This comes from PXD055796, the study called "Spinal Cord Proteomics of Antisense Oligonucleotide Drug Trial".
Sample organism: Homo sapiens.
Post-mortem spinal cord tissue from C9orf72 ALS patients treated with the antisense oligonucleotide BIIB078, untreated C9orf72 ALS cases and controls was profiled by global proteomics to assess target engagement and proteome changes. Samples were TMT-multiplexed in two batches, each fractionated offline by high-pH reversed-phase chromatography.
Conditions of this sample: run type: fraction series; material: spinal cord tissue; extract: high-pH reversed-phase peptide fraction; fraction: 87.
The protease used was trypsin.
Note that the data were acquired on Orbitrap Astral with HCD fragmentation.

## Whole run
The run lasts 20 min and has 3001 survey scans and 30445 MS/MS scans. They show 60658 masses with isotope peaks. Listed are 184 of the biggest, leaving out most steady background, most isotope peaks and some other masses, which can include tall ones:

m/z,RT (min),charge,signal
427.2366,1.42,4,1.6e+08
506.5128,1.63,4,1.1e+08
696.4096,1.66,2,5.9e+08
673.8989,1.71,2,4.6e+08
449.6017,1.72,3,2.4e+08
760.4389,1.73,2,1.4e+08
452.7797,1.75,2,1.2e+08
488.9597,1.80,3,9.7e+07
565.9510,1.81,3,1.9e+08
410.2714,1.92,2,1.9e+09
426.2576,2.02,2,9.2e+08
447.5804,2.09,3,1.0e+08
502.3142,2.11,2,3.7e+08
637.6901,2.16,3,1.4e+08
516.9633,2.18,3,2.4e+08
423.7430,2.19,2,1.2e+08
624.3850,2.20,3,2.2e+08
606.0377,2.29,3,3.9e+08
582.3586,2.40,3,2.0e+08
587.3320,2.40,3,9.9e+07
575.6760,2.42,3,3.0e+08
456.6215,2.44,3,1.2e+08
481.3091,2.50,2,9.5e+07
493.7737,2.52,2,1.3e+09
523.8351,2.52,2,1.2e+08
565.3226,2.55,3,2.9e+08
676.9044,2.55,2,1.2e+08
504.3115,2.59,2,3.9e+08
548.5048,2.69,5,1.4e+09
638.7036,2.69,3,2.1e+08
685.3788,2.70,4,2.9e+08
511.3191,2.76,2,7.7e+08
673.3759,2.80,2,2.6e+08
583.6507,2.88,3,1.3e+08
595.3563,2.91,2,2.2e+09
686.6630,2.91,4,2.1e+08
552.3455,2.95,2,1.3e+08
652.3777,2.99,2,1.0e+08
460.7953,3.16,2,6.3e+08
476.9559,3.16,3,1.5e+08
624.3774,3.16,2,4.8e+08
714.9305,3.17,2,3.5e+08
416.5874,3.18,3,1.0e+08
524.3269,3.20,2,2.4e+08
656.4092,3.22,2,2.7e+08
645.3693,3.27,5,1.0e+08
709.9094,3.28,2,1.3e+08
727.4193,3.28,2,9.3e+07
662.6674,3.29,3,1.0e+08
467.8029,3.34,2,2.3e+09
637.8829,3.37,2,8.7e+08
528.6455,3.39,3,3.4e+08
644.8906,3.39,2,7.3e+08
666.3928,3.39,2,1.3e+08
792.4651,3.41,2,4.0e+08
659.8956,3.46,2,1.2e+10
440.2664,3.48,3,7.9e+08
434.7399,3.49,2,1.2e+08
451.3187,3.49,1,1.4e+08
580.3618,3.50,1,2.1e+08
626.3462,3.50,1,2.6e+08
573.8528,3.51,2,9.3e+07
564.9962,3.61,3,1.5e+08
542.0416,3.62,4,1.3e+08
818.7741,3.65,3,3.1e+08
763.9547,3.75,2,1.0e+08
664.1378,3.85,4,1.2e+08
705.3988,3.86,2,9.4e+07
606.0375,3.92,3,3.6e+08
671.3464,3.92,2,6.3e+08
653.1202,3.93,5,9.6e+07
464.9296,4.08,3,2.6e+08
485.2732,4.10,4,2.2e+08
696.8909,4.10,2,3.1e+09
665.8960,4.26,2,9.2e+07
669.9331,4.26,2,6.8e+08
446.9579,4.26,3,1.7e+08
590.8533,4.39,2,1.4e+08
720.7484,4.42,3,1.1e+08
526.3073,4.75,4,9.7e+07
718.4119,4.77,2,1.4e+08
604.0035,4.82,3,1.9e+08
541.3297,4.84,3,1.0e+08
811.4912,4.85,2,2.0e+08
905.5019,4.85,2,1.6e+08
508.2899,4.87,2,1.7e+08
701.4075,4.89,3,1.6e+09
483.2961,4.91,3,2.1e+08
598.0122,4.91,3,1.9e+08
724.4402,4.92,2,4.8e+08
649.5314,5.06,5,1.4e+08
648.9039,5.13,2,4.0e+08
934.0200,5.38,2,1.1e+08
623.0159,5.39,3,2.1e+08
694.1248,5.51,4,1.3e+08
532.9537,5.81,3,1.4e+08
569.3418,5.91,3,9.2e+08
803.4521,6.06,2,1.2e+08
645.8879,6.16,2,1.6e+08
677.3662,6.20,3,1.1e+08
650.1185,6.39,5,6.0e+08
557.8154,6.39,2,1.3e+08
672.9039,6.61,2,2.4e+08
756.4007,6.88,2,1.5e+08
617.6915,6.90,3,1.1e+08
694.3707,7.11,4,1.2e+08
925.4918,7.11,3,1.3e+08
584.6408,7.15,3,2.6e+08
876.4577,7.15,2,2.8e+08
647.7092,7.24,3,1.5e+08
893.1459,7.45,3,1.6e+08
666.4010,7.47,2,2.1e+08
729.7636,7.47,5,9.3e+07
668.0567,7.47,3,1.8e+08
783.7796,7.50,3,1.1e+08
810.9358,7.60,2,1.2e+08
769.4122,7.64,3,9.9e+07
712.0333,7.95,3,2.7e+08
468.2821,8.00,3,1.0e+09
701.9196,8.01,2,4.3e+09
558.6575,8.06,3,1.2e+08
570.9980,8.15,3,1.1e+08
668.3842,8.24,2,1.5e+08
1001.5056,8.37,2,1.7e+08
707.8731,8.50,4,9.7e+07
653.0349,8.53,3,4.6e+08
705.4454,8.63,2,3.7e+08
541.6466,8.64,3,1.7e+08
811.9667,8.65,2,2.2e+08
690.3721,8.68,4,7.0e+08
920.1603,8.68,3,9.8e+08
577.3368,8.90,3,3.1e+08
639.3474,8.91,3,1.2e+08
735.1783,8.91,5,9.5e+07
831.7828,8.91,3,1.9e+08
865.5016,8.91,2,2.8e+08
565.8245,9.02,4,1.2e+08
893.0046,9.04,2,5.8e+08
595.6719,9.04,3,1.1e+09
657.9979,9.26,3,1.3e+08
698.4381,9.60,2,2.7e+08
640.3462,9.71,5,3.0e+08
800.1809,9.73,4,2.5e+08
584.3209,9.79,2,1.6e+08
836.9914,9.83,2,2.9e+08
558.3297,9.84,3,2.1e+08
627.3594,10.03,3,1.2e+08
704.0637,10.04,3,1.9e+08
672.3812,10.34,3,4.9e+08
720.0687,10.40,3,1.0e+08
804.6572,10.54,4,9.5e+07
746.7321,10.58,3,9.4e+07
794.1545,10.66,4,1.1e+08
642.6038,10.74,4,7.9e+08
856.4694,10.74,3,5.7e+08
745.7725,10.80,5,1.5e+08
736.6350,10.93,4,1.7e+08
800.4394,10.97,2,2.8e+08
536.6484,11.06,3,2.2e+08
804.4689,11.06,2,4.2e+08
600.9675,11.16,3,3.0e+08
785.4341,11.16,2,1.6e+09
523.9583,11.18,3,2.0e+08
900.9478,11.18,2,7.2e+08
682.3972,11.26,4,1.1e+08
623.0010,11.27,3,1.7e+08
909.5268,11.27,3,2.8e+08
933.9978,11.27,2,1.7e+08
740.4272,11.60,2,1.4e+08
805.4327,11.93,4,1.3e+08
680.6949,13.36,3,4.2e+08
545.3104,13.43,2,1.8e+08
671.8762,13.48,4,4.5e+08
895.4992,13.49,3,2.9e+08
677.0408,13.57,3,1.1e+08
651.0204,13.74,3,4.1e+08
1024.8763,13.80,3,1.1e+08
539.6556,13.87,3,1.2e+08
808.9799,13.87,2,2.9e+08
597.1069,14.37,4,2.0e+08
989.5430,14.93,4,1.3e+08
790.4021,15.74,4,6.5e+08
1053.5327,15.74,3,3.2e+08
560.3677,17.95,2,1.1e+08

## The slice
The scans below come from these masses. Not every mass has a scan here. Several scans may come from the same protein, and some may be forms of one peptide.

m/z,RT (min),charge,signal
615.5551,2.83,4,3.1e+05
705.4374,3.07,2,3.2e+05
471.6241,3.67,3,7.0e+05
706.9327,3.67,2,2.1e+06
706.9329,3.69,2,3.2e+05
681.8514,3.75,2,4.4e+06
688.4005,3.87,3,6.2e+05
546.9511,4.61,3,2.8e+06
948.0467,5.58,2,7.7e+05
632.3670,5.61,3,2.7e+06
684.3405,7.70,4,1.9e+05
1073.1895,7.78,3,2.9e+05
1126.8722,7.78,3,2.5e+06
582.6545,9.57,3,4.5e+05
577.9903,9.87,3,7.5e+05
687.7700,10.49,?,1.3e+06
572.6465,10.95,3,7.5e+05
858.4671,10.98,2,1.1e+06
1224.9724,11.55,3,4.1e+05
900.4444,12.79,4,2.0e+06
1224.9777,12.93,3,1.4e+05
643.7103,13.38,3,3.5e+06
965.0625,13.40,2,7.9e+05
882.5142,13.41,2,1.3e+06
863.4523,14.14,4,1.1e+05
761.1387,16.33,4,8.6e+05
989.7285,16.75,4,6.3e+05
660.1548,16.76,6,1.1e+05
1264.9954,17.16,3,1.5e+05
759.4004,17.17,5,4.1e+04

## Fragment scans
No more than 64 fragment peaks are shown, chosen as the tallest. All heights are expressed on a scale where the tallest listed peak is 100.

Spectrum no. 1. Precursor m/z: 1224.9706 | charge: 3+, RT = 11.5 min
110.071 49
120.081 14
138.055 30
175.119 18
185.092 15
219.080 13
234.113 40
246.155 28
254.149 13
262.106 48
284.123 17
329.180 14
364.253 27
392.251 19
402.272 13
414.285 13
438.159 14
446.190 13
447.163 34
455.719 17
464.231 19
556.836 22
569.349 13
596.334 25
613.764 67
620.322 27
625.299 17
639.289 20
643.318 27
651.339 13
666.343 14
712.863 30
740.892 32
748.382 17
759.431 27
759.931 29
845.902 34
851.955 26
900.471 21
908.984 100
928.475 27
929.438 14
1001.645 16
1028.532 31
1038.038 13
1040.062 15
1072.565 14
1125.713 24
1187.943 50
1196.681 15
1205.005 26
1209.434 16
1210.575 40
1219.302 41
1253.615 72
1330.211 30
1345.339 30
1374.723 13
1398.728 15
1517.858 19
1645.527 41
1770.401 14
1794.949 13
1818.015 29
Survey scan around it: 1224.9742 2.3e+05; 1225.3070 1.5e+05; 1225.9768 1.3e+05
Assignment: [TMTpro]-SQMEFSISALSIQEPSN[Deamidated]GTAASEPRPLSK[TMTpro] as its M+1 isotope
Posterior probability: 0.30
Source protein: Uncharacterized protein C1orf198 (C1orf198, Q9H425), if the peptide is right
Fragment annotation:
  908.984 y(15)++
  1028.532 y(17)-H2O++
  759.931 y(12)++ isotope
  364.253 a(1)
  759.431 y(12)++
  851.955 y(14)-NH3++
  556.836 y(7)-H2O++
  900.471 y(15)-NH3++
  1517.858 y(12)
  392.251 b(1)
  1001.645 y(6)
  1398.728 b(10)
  120.081 Imm-F
  329.180 SIQ internal
  651.339 b(3)

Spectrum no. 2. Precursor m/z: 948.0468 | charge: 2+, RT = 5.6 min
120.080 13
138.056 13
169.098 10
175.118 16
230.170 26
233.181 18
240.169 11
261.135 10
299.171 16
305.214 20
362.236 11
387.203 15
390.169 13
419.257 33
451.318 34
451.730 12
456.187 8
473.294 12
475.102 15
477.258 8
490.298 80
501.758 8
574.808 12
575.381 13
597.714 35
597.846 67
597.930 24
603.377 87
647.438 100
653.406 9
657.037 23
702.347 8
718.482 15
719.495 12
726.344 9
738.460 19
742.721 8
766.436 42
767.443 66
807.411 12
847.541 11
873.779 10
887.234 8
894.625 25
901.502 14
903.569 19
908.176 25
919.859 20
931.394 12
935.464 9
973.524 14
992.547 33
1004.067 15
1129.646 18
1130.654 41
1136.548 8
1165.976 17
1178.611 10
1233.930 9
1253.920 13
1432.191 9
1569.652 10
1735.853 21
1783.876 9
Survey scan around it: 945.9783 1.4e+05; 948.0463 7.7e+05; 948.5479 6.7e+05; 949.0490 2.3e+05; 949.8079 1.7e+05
Assignment: [TMTpro]-NALYPEGQAPVK[TMTpro]
Posterior probability: 0.99
Source protein: Transgelin-2 (TAGLN2, P37802)
Fragment annotation:
  647.438 y(3)
  603.377 b(3)
  490.298 b(2)
  766.436 b(4)
  451.318 y(1)
  419.257 b(1)
  992.547 b(6)
  305.214 whole tag
  903.569 y(6)
  1129.646 y(8)
  718.482 y(4)
  575.381 a(3)

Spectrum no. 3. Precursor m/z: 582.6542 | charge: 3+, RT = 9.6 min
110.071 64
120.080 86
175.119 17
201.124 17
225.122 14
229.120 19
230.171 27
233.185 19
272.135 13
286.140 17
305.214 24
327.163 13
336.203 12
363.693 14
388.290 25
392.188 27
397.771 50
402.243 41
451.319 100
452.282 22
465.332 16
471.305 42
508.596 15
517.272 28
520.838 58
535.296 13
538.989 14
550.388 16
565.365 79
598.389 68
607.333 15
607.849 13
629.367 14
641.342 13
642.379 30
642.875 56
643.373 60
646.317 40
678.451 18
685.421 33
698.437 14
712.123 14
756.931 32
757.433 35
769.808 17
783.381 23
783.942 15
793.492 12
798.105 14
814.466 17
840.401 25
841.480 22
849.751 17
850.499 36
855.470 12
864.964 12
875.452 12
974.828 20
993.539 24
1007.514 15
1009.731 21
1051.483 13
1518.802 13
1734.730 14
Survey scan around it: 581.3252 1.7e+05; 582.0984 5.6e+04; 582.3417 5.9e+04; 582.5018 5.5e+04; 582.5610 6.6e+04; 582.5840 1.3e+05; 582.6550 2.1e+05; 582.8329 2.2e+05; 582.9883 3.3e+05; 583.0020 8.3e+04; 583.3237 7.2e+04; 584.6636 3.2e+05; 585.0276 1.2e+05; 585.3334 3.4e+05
Assignment: [TMTpro]-FLLDGLHEDLNR
Posterior probability: 0.99
Source protein: Ubiquitin carboxyl-terminal hydrolase 15 (USP15, Q9Y4E8) (or a close relative)
Fragment annotation:
  120.080 Imm-F
  565.365 b(2)
  110.071 Imm-H
  402.243 y(3)
  646.317 y(5)
  850.499 b(5)
  517.272 y(4)
  392.188 y(6)++
  305.214 whole tag
  783.381 y(6)
  452.282 b(1)
  678.451 b(3)
  175.119 y(1)
  286.140 LDG internal
  1051.483 y(9)-NH3
  272.135 y(2)-NH3

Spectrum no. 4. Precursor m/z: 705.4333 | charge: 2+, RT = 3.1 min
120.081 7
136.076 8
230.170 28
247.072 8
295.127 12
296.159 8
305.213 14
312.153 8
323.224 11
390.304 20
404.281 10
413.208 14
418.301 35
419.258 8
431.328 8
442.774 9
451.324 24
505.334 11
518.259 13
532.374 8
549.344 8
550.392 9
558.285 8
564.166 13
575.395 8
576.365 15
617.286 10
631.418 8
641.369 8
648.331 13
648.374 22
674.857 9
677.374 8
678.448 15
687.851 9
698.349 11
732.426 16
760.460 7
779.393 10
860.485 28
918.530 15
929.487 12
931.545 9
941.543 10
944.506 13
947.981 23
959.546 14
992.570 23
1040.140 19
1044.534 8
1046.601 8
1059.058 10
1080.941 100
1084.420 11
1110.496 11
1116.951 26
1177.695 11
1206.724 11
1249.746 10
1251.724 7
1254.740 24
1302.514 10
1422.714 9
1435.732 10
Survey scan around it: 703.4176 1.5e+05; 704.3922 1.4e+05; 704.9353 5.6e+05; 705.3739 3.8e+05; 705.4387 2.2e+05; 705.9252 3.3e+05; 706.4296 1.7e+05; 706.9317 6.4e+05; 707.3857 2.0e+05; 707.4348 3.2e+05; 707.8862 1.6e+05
Assignment: [TMTpro]-LGQEQVK[TMTpro]
Posterior probability: 0.80
Source protein: Protein Shroom3 (SHROOM3, Q8TF72), if the peptide is right
Fragment annotation:
  418.301 b(1)
  860.485 b(5)
  451.324 y(1)
  992.570 y(6)
  390.304 a(1)
  732.426 b(4)
  678.448 y(3)
  918.530 y(5)-NH3
  959.546 b(6)
  941.543 b(6)-H2O
  550.392 y(2)

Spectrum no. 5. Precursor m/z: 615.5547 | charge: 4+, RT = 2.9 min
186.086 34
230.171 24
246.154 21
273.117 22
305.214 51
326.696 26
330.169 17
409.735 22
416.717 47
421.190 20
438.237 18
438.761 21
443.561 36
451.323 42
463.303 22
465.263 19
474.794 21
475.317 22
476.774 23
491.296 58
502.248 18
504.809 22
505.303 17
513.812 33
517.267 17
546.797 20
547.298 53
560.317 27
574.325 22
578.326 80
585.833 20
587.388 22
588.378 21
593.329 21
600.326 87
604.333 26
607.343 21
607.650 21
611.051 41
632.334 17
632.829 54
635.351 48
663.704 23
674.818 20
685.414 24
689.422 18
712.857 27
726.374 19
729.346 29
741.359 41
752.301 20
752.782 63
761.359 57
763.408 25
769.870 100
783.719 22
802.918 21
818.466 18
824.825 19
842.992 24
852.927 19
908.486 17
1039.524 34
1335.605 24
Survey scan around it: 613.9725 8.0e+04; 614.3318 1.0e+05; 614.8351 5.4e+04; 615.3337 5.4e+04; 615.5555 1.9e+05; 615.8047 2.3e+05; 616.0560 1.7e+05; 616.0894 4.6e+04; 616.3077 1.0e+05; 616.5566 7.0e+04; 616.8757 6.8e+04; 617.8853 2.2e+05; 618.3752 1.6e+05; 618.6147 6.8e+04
Assignment: [TMTpro]-WSGQSAGGC[Carbamidomethyl]GNFQETHK[TMTpro]
Posterior probability: 0.99
Source protein: Calpain-7 (CAPN7, Q9Y6W3)
Fragment annotation:
  769.870 y(11)++
  578.326 b(2)
  491.296 b(1)
  761.359 y(11)-NH3++
  632.829 y(8)++
  547.298 y(6)++
  305.214 whole tag
  635.351 b(3)
  451.323 y(1)
  741.359 y(10)++
  611.051 precursor-H2O++++
  186.086 GQ internal
  560.317 b(2)-H2O
  712.857 y(9)++
  604.333 y(7)++
  763.408 b(4)
  463.303 a(1)
  273.117 SGQ internal
  409.735 y(4)++
  588.378 y(2)
  607.343 a(3)
  465.263 y(5)-NH3++
  689.422 y(3)
  818.466 y(4)

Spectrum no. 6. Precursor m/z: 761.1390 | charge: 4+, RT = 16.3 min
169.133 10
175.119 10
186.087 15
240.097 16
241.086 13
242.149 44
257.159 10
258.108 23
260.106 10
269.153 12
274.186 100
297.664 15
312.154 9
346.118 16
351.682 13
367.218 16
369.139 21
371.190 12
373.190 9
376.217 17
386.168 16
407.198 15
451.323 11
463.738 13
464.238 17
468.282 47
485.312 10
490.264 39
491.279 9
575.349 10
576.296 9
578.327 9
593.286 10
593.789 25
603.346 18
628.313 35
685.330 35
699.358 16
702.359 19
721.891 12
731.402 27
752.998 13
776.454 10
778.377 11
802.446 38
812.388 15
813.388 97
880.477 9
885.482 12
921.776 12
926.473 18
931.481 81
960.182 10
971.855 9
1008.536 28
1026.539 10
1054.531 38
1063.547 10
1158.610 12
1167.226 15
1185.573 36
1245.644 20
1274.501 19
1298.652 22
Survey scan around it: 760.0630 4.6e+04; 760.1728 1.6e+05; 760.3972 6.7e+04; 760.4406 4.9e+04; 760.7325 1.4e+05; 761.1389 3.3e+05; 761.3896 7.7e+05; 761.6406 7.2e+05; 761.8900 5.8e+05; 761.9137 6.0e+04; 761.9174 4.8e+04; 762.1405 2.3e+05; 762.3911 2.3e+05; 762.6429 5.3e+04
Assignment: [TMTpro]-YC[Carbamidomethyl]GQLQMIQEQISNLEAQITDVR
Posterior probability: 0.99
Source protein: Keratin, type I cytoskeletal 9 (KRT9, P35527) (or a close relative), a common contaminant
Fragment annotation:
  274.186 y(2)
  813.388 b(4)
  931.481 y(8)
  468.282 b(1)
  242.149 QL internal
  490.264 y(4)
  1054.531 b(6)
  802.446 y(7)
  1185.573 b(7)
  628.313 b(2)
  685.330 b(3)
  731.402 y(6)
  258.108 QE internal
  1298.652 b(8)
  1245.644 y(11)
  603.346 y(5)
  926.473 b(5)
  240.097 QE-H2O internal
  386.168 QEQ internal
  346.118 C[Carbamidomethyl]GQ internal
  186.087 GQ internal
  371.190 IQE internal
  1158.610 y(10)
  257.159 y(2)-NH3
  175.119 y(1)
  260.106 QM internal
  1026.539 a(6)
  373.190 LQM internal

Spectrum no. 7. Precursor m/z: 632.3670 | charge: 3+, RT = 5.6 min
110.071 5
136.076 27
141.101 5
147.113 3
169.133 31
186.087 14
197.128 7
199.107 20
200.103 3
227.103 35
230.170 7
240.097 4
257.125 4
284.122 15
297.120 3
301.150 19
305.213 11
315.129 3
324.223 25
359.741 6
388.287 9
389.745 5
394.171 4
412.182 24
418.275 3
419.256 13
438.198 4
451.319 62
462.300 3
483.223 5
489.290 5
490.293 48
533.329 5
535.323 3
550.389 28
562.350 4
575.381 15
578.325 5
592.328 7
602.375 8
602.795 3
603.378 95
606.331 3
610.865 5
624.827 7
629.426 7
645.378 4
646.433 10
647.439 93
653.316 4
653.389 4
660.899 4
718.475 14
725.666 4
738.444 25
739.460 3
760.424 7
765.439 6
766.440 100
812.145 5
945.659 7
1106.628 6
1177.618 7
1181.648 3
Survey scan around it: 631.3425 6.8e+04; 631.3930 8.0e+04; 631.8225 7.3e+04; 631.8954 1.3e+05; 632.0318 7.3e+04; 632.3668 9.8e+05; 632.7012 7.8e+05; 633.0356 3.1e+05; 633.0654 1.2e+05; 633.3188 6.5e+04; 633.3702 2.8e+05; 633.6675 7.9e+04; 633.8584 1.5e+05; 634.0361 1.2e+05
The same neutral mass as scan 2, in a different charge state and at about the same time. The peaks in common include that scan's b(1), b(2), b(3), b(4), y(1), y(3) and y(4).
Assignment: [TMTpro]-NALYPEGQAPVK[TMTpro]
Posterior probability: 0.99
Source protein: Transgelin-2 (TAGLN2, P37802)
Fragment annotation:
  766.440 b(4)
  603.378 b(3)
  647.439 y(3)
  451.319 y(1)
  490.293 b(2)
  227.103 PE internal
  169.133 PV-CO internal
  550.389 y(2)
  136.076 Imm-Y
  738.444 a(4)
  324.223 y(3)++
  412.182 PEGQ internal
  199.107 PE-CO internal
  575.381 a(3)
  284.122 PEG internal
  186.087 GQ internal
  718.475 y(4)
  419.256 b(1)
  305.213 whole tag
  1177.618 b(8)
  197.128 PV internal
  629.426 y(3)-H2O
  359.741 y(4)++
  257.125 GQA internal
  462.300 a(2)
  200.103 QA internal
  297.120 EGQ-H2O internal
  315.129 EGQ internal

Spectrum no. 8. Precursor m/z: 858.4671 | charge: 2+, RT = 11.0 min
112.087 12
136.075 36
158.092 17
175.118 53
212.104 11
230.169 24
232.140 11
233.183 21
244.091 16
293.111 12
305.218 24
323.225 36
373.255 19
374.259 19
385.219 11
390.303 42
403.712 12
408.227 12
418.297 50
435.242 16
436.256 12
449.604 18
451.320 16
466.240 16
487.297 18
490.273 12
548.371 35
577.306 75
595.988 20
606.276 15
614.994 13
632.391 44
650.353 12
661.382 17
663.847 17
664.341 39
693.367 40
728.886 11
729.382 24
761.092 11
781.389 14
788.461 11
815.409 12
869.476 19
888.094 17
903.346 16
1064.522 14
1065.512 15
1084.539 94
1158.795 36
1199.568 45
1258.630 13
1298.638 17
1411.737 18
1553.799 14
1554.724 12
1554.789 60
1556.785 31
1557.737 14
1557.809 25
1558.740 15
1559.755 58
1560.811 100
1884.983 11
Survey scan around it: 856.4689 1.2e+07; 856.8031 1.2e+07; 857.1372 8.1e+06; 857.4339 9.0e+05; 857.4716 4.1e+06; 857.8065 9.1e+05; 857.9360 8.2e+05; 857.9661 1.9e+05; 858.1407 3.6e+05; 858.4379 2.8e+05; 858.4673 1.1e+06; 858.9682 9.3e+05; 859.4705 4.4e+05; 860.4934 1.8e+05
Assignment: [TMTpro]-IVDVYENLYAGR
Posterior probability: 0.99
Source protein: MAP kinase-activated protein kinase 2 (MAPKAPK2, P49137)
Fragment annotation:
  1084.539 y(9)
  175.118 y(1)
  418.297 b(1)
  1199.568 y(10)
  632.391 b(3)
  390.303 a(1)
  693.367 y(6)
  136.075 Imm-Y
  1298.638 y(11)
  158.092 y(1)-NH3
  466.240 y(4)
  112.087 Imm-R-NH3
  232.140 y(2)

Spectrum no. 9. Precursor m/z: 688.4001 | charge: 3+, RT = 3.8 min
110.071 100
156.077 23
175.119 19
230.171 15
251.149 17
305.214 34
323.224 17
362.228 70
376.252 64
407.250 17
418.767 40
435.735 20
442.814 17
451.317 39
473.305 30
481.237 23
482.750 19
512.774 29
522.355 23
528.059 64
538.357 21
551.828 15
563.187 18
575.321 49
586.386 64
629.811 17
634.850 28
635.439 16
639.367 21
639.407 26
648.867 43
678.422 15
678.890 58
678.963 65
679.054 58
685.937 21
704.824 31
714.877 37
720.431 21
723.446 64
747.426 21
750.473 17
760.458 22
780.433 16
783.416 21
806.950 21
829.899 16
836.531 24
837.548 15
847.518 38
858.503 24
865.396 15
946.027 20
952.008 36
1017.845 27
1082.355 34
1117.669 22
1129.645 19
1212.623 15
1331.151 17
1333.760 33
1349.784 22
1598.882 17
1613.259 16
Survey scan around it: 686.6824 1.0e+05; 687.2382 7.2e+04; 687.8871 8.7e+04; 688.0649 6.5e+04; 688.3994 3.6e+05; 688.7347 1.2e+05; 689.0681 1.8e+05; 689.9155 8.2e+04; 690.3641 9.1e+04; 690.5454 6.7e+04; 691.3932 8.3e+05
Assignment: [TMTpro]-APLHLHENPDLAK[TMTpro]
Posterior probability: 0.99
Source protein: Nck-associated protein 1-like (NCKAP1L, P55160)
Fragment annotation:
  110.071 Imm-H
  362.228 b(4)++
  376.252 b(1)
  723.446 b(4)
  586.386 b(3)
  648.867 b(9)-NH3++
  418.767 b(5)++
  451.317 y(1)
  847.518 y(5)
  714.877 b(10)++
  305.214 whole tag
  473.305 b(2)
  836.531 b(5)
  522.355 y(2)
  806.950 b(12)++
  750.473 y(4)
  635.439 y(3)
  551.828 b(7)++

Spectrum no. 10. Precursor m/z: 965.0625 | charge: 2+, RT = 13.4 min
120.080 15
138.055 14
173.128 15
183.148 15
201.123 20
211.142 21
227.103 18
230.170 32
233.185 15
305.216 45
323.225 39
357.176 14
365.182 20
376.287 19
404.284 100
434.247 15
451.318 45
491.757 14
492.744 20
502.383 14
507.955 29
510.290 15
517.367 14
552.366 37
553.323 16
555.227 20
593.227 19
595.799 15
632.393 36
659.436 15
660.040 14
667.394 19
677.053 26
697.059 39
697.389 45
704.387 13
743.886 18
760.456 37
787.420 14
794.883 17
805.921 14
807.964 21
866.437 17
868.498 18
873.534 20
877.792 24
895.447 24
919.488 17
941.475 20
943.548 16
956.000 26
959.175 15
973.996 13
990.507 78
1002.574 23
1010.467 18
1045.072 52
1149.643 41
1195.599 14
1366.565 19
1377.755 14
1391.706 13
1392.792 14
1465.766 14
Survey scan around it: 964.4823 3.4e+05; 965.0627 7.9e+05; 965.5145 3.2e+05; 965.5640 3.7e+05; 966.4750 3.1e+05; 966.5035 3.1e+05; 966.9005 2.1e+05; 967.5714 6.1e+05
Assignment: [TMTpro]-VLDQIEFLDTK[TMTpro]
Posterior probability: 0.99
Source protein: Antiviral innate immune response effector IFIT1 (IFIT1, P09914)
Fragment annotation:
  404.284 b(1)
  305.216 whole tag
  451.318 y(1)
  1149.643 b(7)
  760.456 b(4)
  552.366 y(2)
  632.393 b(3)
  1002.574 b(6)
  873.534 b(5)
  667.394 y(3)
  376.287 a(1)
  120.080 Imm-F
  1377.755 b(9)
  357.176 LDQ internal
  517.367 b(2)

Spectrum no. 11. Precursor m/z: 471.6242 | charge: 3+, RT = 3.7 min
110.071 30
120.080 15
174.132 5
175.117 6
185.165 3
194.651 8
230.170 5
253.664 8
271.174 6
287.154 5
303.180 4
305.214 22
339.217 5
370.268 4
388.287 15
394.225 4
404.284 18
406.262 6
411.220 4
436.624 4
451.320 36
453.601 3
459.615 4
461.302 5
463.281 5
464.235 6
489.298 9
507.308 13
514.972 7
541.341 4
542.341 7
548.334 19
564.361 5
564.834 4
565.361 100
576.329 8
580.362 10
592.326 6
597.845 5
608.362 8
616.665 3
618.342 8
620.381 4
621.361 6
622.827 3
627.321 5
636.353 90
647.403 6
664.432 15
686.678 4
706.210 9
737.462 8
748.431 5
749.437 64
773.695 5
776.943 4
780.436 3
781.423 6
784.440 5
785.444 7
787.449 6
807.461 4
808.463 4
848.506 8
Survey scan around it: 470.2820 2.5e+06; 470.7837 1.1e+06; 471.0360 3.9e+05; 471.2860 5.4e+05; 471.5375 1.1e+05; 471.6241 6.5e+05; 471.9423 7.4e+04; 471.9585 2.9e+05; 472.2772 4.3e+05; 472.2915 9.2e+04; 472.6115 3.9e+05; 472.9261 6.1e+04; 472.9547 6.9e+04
Assignment: [TMTpro]-TTELVNK[TMTpro]
Posterior probability: 0.99
Source protein: DNA repair protein RAD50 (RAD50, Q92878)
Fragment annotation:
  565.361 y(2)
  636.353 b(3)
  749.437 b(4)
  451.320 y(1)
  305.214 whole tag
  548.334 y(2)-NH3
  664.432 y(3)
  507.308 b(2)
  489.298 b(2)-H2O
  608.362 a(3)
  618.342 b(3)-H2O
  848.506 b(5)
  406.262 b(1)
  647.403 y(3)-NH3

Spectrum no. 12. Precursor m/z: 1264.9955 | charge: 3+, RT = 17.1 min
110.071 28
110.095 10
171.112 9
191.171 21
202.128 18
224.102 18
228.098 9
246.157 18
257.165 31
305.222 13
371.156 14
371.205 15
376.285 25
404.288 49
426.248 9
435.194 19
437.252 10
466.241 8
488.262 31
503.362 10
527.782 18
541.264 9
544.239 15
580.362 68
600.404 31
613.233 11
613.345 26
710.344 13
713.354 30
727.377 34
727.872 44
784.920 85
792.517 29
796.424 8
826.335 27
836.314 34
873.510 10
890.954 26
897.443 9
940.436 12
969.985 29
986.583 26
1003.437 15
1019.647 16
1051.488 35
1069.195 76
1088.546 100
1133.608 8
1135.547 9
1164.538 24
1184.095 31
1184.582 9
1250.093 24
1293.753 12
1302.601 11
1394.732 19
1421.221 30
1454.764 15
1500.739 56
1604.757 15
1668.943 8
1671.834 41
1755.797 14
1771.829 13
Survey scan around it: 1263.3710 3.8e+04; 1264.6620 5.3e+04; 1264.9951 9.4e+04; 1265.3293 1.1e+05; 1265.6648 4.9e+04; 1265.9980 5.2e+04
Assignment: [TMTpro]-VPVSEGLEHSDLPDGTGEFLDAWLMLVEK[TMTpro] as its M+1 isotope
Posterior probability: 0.90
Source protein: E3 ubiquitin-protein ligase HUWE1 (HUWE1, Q7Z6Z7)
Fragment annotation:
  580.362 y(2)
  1500.739 b(25)++
  404.288 b(1)
  727.872 b(11)++
  600.404 b(3)
  792.517 y(4)
  110.071 Imm-H
  986.583 b(7)
  376.285 a(1)
  1250.093 b(21)++
  1454.764 b(11)
  371.156 PDGT internal
  1293.753 y(8)
  873.510 b(6)
  1668.943 y(11)

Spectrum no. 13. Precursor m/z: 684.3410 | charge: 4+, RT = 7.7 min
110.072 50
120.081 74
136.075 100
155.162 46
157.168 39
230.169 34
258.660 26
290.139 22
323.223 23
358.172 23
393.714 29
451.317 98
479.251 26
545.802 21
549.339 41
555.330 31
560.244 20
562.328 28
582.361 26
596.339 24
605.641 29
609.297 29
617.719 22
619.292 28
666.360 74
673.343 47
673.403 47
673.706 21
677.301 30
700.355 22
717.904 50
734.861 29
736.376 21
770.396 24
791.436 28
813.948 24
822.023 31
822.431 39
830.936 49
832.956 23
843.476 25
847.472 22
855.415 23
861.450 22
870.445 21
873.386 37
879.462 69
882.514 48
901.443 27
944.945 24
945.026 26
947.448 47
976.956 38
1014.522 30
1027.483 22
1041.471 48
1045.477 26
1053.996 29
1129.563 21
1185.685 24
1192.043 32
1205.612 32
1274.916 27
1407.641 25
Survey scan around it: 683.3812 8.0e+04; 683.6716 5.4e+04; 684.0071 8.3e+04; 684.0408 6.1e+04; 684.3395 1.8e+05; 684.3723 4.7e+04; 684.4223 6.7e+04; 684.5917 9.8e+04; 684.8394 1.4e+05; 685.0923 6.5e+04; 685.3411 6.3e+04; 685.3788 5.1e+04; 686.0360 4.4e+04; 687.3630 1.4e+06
Assignment: [TMTpro]-QYSSYNFFRPDNEEAMK[TMTpro]
Posterior probability: 0.99
Source protein: 6-phosphofructo-2-kinase/fructose-2,6-bisphosphatase 3 (PFKFB3, Q16875)
Fragment annotation:
  136.075 Imm-Y
  451.317 y(1)
  120.081 Imm-F
  1041.471 b(14)++
  976.956 b(13)++
  901.443 y(12)++
  582.361 y(2)
  596.339 b(2)
  770.396 b(4)
  855.415 b(11)++

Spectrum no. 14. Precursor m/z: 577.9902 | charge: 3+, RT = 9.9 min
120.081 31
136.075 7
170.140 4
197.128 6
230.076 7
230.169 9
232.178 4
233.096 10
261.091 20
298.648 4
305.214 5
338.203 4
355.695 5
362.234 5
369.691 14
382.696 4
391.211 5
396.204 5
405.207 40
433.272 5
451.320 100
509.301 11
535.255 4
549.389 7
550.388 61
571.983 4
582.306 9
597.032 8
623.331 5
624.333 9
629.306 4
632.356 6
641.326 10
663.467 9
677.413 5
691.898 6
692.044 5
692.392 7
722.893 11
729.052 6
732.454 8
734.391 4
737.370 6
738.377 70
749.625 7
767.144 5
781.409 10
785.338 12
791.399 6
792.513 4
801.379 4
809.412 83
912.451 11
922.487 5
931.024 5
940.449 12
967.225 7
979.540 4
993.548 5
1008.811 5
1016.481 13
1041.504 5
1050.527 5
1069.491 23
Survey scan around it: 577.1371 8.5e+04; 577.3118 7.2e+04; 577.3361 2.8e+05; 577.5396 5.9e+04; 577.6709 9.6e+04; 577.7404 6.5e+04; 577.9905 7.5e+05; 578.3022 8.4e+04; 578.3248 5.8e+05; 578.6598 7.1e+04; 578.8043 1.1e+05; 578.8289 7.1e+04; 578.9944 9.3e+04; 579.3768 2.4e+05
Assignment: [TMTpro]-GFDNAMELVK[TMTpro]
Posterior probability: 0.99
Source protein: FYVE, RhoGEF and PH domain-containing protein 4 (FGD4, Q96M96)
Fragment annotation:
  451.320 y(1)
  809.412 b(5)
  738.377 b(4)
  550.388 y(2)
  120.081 Imm-F
  1069.491 b(7)
  261.091 ME internal
  940.449 b(6)
  509.301 b(2)
  912.451 a(6)
  233.096 ME-CO internal
  781.409 a(5)
  624.333 b(3)
  663.467 y(3)
  230.076 DN internal
  791.399 b(5)-H2O
  362.234 b(1)
  305.214 whole tag
  792.513 y(4)
  571.983 precursor-H2O+++

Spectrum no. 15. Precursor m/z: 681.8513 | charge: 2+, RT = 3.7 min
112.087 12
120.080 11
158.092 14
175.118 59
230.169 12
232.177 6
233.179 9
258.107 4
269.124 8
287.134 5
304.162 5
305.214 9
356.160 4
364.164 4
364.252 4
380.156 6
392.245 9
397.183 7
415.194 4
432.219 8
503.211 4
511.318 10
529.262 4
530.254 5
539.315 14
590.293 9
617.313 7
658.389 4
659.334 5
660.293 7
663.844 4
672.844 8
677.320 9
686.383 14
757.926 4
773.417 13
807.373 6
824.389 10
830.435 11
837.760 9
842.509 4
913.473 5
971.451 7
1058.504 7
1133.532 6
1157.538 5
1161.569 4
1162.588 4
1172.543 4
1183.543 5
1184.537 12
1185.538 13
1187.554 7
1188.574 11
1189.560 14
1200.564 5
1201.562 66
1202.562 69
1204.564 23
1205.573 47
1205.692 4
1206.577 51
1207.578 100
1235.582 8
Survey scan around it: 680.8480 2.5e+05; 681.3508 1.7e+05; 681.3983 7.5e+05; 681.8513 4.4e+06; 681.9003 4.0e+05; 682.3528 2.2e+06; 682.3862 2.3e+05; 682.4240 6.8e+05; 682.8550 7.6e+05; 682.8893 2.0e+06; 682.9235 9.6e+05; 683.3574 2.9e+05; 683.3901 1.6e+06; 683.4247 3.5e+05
Assignment: [TMTpro]-SFFSGTQER
Posterior probability: 0.99
Source protein: Integrin alpha-1 (ITGA1, P56199)
Fragment annotation:
  175.118 y(1)
  539.315 b(2)
  686.383 b(3)
  158.092 y(1)-NH3
  773.417 b(4)
  112.087 Imm-R-NH3
  1188.574 b(8)
  830.435 b(5)
  120.080 Imm-F
  511.318 a(2)
  824.389 y(7)
  677.320 y(6)
  392.245 b(1)
  305.214 whole tag
  590.293 y(5)
  432.219 y(3)
  672.844 precursor-H2O++
  660.293 y(6)-NH3
  971.451 y(8)
  807.373 y(7)-NH3
  287.134 y(2)-NH3
  913.473 b(6)-H2O
  304.162 y(2)
  658.389 a(3)
  415.194 y(3)-NH3
  364.252 a(1)

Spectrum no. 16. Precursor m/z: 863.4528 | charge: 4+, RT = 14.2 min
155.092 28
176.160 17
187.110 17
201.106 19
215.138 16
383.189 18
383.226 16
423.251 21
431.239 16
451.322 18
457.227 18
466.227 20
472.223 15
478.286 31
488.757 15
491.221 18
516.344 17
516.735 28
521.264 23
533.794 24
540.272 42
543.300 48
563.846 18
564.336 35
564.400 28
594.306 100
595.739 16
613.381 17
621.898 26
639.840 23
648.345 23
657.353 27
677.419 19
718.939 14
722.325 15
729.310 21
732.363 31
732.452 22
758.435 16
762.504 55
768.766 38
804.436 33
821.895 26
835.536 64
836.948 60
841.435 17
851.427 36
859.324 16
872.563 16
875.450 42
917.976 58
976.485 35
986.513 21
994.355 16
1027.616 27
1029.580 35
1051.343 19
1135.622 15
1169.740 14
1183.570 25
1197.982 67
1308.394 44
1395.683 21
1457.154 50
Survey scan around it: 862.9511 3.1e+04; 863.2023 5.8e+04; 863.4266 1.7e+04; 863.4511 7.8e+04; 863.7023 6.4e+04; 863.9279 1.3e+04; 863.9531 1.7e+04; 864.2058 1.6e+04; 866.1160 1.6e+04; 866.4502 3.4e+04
Assignment: [TMTpro]-SSDPLGDTASN[Deamidated]LGSAVDELMRHQPTLK[TMTpro] as its M+2 isotope
Posterior probability: 0.65
Runners-up: [TMTpro]-SSDPLGDTASNLGSAVDELMRHQ[Deamidated]PTLK[TMTpro] as its M+2 isotope (0.20)
Source protein: E3 ubiquitin-protein ligase HUWE1 (HUWE1, Q7Z6Z7)
Fragment annotation (top candidate):
  594.306 b(3)
  762.504 y(4)
  976.485 b(7)
  804.436 b(5)
  564.400 y(2)
  1027.616 y(6)
  451.322 y(1)

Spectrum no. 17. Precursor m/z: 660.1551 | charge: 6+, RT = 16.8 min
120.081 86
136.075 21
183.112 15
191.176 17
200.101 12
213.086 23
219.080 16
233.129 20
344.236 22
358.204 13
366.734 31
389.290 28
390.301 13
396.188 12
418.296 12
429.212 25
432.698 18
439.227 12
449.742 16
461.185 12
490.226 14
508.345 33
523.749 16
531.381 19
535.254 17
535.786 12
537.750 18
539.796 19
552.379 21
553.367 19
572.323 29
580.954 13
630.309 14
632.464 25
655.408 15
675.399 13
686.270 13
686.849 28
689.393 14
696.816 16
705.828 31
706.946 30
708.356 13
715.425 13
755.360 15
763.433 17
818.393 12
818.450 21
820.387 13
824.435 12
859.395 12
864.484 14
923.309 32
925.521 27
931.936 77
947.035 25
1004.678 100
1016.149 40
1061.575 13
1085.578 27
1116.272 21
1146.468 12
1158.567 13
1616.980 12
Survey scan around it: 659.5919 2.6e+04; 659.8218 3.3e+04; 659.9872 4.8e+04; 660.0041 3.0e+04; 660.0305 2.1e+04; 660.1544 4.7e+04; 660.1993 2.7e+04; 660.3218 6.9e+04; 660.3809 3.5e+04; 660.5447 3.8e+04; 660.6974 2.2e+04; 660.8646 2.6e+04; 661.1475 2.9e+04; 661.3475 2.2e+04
Assignment: [TMTpro]-DEDAENLGNFVMFPAN[Deamidated]GNIDLMYFPYYGK[TMTpro] as its M+2 isotope
Posterior probability: 0.15
Runners-up: [TMTpro]-DEDAEN[Deamidated]LGNFVMFPANGNIDLMYFPYYGK[TMTpro] as its M+2 isotope (0.10); [TMTpro]-DEDAENLGN[Deamidated]FVMFPANGNIDLMYFPYYGK[TMTpro] as its M+2 isotope (0.10)
Source protein: Sodium/potassium-transporting ATPase subunit beta-2 (ATP1B2, P14415), if the peptide is right
Fragment annotation (top candidate):
  120.081 Imm-F
  508.345 y(2)
  686.849 y(8)++
  136.075 Imm-Y
  539.796 y(6)++
  1061.575 y(6)-NH3

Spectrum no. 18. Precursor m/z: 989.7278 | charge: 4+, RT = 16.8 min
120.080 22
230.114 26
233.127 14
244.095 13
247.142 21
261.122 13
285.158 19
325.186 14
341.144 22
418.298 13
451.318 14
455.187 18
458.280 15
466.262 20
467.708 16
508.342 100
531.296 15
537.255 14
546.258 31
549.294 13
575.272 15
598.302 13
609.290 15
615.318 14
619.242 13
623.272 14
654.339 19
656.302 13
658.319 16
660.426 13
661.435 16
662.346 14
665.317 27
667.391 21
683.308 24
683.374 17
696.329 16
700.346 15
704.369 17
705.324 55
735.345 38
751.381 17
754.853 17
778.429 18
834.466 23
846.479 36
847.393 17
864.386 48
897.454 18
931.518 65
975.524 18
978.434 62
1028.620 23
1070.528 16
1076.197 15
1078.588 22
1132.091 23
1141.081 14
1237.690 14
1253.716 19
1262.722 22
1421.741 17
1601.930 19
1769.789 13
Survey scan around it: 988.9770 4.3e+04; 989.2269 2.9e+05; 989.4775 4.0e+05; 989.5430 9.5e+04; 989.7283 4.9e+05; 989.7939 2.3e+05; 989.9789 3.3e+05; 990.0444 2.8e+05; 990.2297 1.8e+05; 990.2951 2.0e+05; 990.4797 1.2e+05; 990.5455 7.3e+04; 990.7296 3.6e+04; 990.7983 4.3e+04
Assignment: [TMTpro]-DEDAENLGNFVMFPAN[Deamidated]GNIDLMYFPYYGK[TMTpro] as its M+2 isotope
Posterior probability: 0.75
Runners-up: [TMTpro]-DEDAENLGNFVMFPANGN[Deamidated]IDLMYFPYYGK[TMTpro] as its M+2 isotope (0.15)
Source protein: Sodium/potassium-transporting ATPase subunit beta-2 (ATP1B2, P14415)
Fragment annotation (top candidate):
  508.342 y(2)
  931.518 y(5)
  978.434 b(6)
  864.386 b(5)
  735.345 b(4)
  834.466 y(4)
  1078.588 y(6)
  120.080 Imm-F
  341.144 PAN[Deamidated]G internal
  466.262 y(5)++
  455.187 PAN[Deamidated]GN internal
  451.318 y(1)
  244.095 AN[Deamidated]G internal
  1769.789 b(13)-NH3

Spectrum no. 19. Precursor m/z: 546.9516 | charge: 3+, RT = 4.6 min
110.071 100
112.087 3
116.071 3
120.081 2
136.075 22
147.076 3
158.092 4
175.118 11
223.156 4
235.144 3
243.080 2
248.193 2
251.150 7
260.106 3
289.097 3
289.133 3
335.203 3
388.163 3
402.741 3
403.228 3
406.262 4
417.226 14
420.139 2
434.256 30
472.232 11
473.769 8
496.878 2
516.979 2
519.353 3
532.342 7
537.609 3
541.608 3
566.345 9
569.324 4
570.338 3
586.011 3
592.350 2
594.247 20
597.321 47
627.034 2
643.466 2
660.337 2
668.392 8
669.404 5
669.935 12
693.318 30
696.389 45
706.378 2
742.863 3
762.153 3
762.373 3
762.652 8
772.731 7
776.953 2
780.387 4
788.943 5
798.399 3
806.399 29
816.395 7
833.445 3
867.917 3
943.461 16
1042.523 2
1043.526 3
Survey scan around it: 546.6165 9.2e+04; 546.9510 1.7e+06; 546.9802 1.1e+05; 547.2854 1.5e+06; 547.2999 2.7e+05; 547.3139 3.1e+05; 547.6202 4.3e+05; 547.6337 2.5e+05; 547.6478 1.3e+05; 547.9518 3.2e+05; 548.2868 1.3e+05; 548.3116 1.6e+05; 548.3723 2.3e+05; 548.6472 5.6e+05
Assignment: [TMTpro]-EYVHLVC[Carbamidomethyl]QMR
Posterior probability: 0.99
Source protein: E3 ubiquitin-protein ligase HUWE1 (HUWE1, Q7Z6Z7)
Fragment annotation:
  110.071 Imm-H
  597.321 b(2)
  696.389 b(3)
  434.256 b(1)
  693.318 y(5)
  806.399 y(6)
  136.075 Imm-Y
  594.247 y(4)
  943.461 y(7)
  417.226 b(4)++
  472.232 y(7)++
  175.118 y(1)
  668.392 a(3)
  473.769 b(5)++
  251.150 HL internal
  406.262 a(1)
  223.156 HL-CO internal
  158.092 y(1)-NH3
  569.324 a(2)
  289.133 y(2)-NH3
  289.097 C[Carbamidomethyl]Q internal
  260.106 VC[Carbamidomethyl] internal
  833.445 b(4)
  1043.526 y(8) isotope
  112.087 Imm-R-NH3
  388.163 VC[Carbamidomethyl]Q internal
  420.139 C[Carbamidomethyl]QM internal
  1042.523 y(8)

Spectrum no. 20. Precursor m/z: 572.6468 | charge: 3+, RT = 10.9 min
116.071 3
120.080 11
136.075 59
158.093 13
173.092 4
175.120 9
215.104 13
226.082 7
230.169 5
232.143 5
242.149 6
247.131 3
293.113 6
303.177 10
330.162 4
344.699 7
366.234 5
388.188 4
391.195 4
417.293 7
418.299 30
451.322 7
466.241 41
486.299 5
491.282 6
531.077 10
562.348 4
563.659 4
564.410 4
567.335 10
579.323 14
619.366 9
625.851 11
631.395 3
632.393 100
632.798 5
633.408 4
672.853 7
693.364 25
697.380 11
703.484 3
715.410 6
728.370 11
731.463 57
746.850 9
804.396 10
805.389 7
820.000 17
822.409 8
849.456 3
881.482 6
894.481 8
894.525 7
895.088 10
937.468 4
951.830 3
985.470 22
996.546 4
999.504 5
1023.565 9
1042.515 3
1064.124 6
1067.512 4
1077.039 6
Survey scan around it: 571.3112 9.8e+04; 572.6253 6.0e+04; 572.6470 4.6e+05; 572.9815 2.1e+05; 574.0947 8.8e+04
The same neutral mass as scan 8, in a different charge state and at about the same time. Shared peaks include scan 8's b(1), b(3), y(1), y(2), y(4) and y(6).
Assignment: [TMTpro]-IVDVYENLYAGR
Posterior probability: 0.99
Source protein: MAP kinase-activated protein kinase 2 (MAPKAPK2, P49137)
Fragment annotation:
  632.393 b(3)
  136.075 Imm-Y
  731.463 b(4)
  466.241 y(4)
  418.299 b(1)
  693.364 y(6)
  985.470 y(8)
  579.323 y(5)
  158.093 y(1)-NH3
  215.104 VD internal
  303.177 y(3)
  804.396 y(7)-H2O
  175.120 y(1)
  1023.565 b(6)
  822.409 y(7)
  805.389 y(7)-NH3
  894.525 b(5)
  293.113 YE internal
  232.143 y(2)
  1067.512 y(9)-NH3
  391.195 NLY internal

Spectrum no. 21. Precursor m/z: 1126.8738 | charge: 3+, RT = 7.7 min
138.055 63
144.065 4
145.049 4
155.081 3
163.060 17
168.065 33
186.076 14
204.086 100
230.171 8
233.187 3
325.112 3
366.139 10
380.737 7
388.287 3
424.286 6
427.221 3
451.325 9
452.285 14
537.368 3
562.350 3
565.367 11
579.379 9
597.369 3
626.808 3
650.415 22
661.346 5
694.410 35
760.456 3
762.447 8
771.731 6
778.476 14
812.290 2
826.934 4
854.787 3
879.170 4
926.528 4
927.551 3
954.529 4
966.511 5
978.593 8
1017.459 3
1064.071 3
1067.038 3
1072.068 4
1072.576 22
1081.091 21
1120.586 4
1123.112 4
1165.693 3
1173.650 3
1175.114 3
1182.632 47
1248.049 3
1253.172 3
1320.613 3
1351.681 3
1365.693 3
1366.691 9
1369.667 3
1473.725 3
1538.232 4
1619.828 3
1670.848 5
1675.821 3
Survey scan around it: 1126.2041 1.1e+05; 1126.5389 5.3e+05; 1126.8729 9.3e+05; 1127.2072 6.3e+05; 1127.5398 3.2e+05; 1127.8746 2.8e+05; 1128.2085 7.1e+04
Assignment: [TMTpro]-FLEPYN[Glycan:HexNAc2Hex5]DSIQAQK[TMTpro] as its M+1 isotope
Posterior probability: 0.90
Source protein: Sodium/potassium-transporting ATPase subunit beta-2 (ATP1B2, P14415)
Fragment annotation:
  204.086 HexNAc
  138.055 HexNAc fragment
  1182.632 Y1++
  694.410 b(3)
  168.065 HexNAc-2H2O
  650.415 y(3)
  1081.091 Y0++
  452.285 b(1)
  778.476 y(4)
  186.076 HexNAc-H2O
  565.367 b(2)
  366.139 HexHexNAc
  579.379 y(2)
  1366.691 b(9)-NH3
  451.325 y(1)
  978.593 y(6)
  424.286 a(1)
  954.529 b(5)
  926.528 a(5)
  144.065 HexNAc fragment
  562.350 y(2)-NH3
  537.368 a(2)
  1365.693 b(9)-H2O

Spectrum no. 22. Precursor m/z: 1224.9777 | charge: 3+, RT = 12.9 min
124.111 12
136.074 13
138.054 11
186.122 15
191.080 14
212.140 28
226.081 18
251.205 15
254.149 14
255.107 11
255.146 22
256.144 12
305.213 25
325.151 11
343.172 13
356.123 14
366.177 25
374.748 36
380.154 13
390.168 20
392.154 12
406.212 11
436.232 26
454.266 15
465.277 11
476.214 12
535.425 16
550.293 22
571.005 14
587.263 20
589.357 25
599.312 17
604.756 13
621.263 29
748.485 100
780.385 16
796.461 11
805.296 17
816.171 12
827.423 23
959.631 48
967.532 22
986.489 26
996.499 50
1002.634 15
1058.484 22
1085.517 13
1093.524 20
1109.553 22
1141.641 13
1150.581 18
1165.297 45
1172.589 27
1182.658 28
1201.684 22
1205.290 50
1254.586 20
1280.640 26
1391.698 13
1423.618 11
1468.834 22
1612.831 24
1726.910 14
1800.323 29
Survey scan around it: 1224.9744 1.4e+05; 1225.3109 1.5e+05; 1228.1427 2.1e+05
Assignment: [TMTpro]-SQMEFSISALSIQEPSNGTAASEPRPLSK[TMTpro] as its M+2 isotope
Posterior probability: 0.35
Runners-up: [TMTpro]-SQMEFSISALSIQEPSN[Deamidated]GTAASEPRPLSK[TMTpro] as its M+1 isotope (0.10)
The 1 Da shift has two readings: isotope or deamidation.
Source protein: Uncharacterized protein C1orf198 (C1orf198, Q9H425), if the peptide is right
Fragment annotation (top candidate):
  748.485 y(4)
  374.748 y(4)++
  305.213 whole tag
  1109.553 b(7)-H2O
  780.385 b(4)
  1726.910 b(13)

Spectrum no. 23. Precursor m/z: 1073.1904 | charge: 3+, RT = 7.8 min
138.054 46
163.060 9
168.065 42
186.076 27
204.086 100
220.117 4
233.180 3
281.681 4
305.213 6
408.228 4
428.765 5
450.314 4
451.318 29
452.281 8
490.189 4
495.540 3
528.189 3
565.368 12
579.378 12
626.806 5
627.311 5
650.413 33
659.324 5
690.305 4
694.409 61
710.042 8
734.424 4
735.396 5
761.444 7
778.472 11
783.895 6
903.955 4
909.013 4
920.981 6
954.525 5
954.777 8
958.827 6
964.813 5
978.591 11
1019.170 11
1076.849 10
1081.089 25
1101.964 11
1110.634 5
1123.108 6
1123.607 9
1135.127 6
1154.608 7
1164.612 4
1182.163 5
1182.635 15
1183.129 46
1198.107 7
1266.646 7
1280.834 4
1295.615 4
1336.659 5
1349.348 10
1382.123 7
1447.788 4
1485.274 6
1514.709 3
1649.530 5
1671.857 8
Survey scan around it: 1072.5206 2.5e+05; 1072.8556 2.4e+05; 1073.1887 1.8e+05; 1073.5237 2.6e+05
Assignment: [TMTpro]-FLEPYN[Glycan:HexNAc2Hex4]DSIQAQK[TMTpro] as its M+2 isotope
Posterior probability: 0.90
Source protein: Sodium/potassium-transporting ATPase subunit beta-2 (ATP1B2, P14415)
Fragment annotation:
  204.086 HexNAc
  694.409 b(3)
  138.054 HexNAc fragment
  1183.129 Y1++ isotope
  168.065 HexNAc-2H2O
  650.413 y(3)
  451.318 y(1)
  186.076 HexNAc-H2O
  1081.089 Y0++
  1182.635 Y1++
  565.368 b(2)
  579.378 y(2)
  778.472 y(4)
  978.591 y(6)
  452.281 b(1)
  761.444 y(4)-NH3
  305.213 whole tag
  954.525 b(5)
  490.189 PYND internal
  281.681 y(2)-NH3++
  690.305 PYNDSI internal
  528.189 Hex2HexNAc

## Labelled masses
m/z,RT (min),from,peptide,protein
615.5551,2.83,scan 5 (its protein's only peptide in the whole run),[TMTpro]-WSGQSAGGC[Carbamidomethyl]GNFQETHK[TMTpro],CAPN7 (rests on one peptide)
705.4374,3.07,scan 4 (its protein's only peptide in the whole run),[TMTpro]-LGQEQVK[TMTpro] (uncertain),"SHROOM3, if the peptide is right (rests on one peptide)"
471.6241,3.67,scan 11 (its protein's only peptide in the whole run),[TMTpro]-TTELVNK[TMTpro],RAD50 (rests on one peptide)
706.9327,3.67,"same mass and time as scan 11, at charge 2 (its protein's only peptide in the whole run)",[TMTpro]-TTELVNK[TMTpro],RAD50 (rests on one peptide)
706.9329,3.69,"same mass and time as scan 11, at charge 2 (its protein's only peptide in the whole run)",[TMTpro]-TTELVNK[TMTpro],RAD50 (rests on one peptide)
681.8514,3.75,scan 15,[TMTpro]-SFFSGTQER,ITGA1
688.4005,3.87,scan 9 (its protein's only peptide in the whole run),[TMTpro]-APLHLHENPDLAK[TMTpro],NCKAP1L (rests on one peptide)
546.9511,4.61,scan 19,[TMTpro]-EYVHLVC[Carbamidomethyl]QMR,HUWE1
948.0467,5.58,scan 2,[TMTpro]-NALYPEGQAPVK[TMTpro],TAGLN2
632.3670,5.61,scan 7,[TMTpro]-NALYPEGQAPVK[TMTpro],TAGLN2
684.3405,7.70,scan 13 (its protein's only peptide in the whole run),[TMTpro]-QYSSYNFFRPDNEEAMK[TMTpro],PFKFB3 (rests on one peptide)
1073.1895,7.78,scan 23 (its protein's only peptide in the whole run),[TMTpro]-FLEPYN[Glycan:HexNAc2Hex4]DSIQAQK[TMTpro] as its M+2 isotope,ATP1B2 (rests on one peptide)
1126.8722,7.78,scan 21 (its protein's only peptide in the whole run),[TMTpro]-FLEPYN[Glycan:HexNAc2Hex5]DSIQAQK[TMTpro] as its M+1 isotope,ATP1B2 (rests on one peptide)
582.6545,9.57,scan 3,[TMTpro]-FLLDGLHEDLNR,USP15 (or a close relative)
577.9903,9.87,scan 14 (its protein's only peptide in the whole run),[TMTpro]-GFDNAMELVK[TMTpro],FGD4 (rests on one peptide)
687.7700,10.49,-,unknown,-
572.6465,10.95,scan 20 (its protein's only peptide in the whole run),[TMTpro]-IVDVYENLYAGR,MAPKAPK2 (rests on one peptide)
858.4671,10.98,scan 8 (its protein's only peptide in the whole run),[TMTpro]-IVDVYENLYAGR,MAPKAPK2 (rests on one peptide)
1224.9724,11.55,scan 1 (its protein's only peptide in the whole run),[TMTpro]-SQMEFSISALSIQEPSN[Deamidated]GTAASEPRPLSK[TMTpro] as its M+1 isotope (only a guess),"C1orf198, if the peptide is right (rests on one peptide)"
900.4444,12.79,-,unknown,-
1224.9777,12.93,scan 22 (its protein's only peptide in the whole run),[TMTpro]-SQMEFSISALSIQEPSNGTAASEPRPLSK[TMTpro] as its M+2 isotope (only a guess),"C1orf198, if the peptide is right (rests on one peptide)"
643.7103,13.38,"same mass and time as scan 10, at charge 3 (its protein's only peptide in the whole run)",[TMTpro]-VLDQIEFLDTK[TMTpro],IFIT1 (rests on one peptide)
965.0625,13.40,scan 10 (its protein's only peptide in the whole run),[TMTpro]-VLDQIEFLDTK[TMTpro],IFIT1 (rests on one peptide)
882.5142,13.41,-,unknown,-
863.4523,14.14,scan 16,[TMTpro]-SSDPLGDTASN[Deamidated]LGSAVDELMRHQPTLK[TMTpro] as its M+2 isotope (uncertain),HUWE1
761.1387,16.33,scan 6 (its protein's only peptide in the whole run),[TMTpro]-YC[Carbamidomethyl]GQLQMIQEQISNLEAQITDVR,"KRT9 (or a close relative), a contaminant (rests on one peptide)"
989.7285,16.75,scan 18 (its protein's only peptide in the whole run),[TMTpro]-DEDAENLGNFVMFPAN[Deamidated]GNIDLMYFPYYGK[TMTpro] as its M+2 isotope (uncertain),ATP1B2 (rests on one peptide)
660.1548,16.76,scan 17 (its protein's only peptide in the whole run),[TMTpro]-DEDAENLGNFVMFPAN[Deamidated]GNIDLMYFPYYGK[TMTpro] as its M+2 isotope (only a guess),"ATP1B2, if the peptide is right (rests on one peptide)"
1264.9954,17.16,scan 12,[TMTpro]-VPVSEGLEHSDLPDGTGEFLDAWLMLVEK[TMTpro] as its M+1 isotope,HUWE1
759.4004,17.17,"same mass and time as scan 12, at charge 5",[TMTpro]-VPVSEGLEHSDLPDGTGEFLDAWLMLVEK[TMTpro] as its M+1 isotope,HUWE1

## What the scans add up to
- Scans 12, 16 and 19: 3 peptides of E3 ubiquitin-protein ligase HUWE1 (HUWE1, Q7Z6Z7). These scans cover residues 648-674, 1180-1208 and 4205-4214 of its 4374 residues.
- Scans 18, 21 and 23: 2 peptides of Sodium/potassium-transporting ATPase subunit beta-2 (ATP1B2, P14415). These scans cover residues 113-125 and 205-233 of its 290 residues. Scan 17 may belong here too.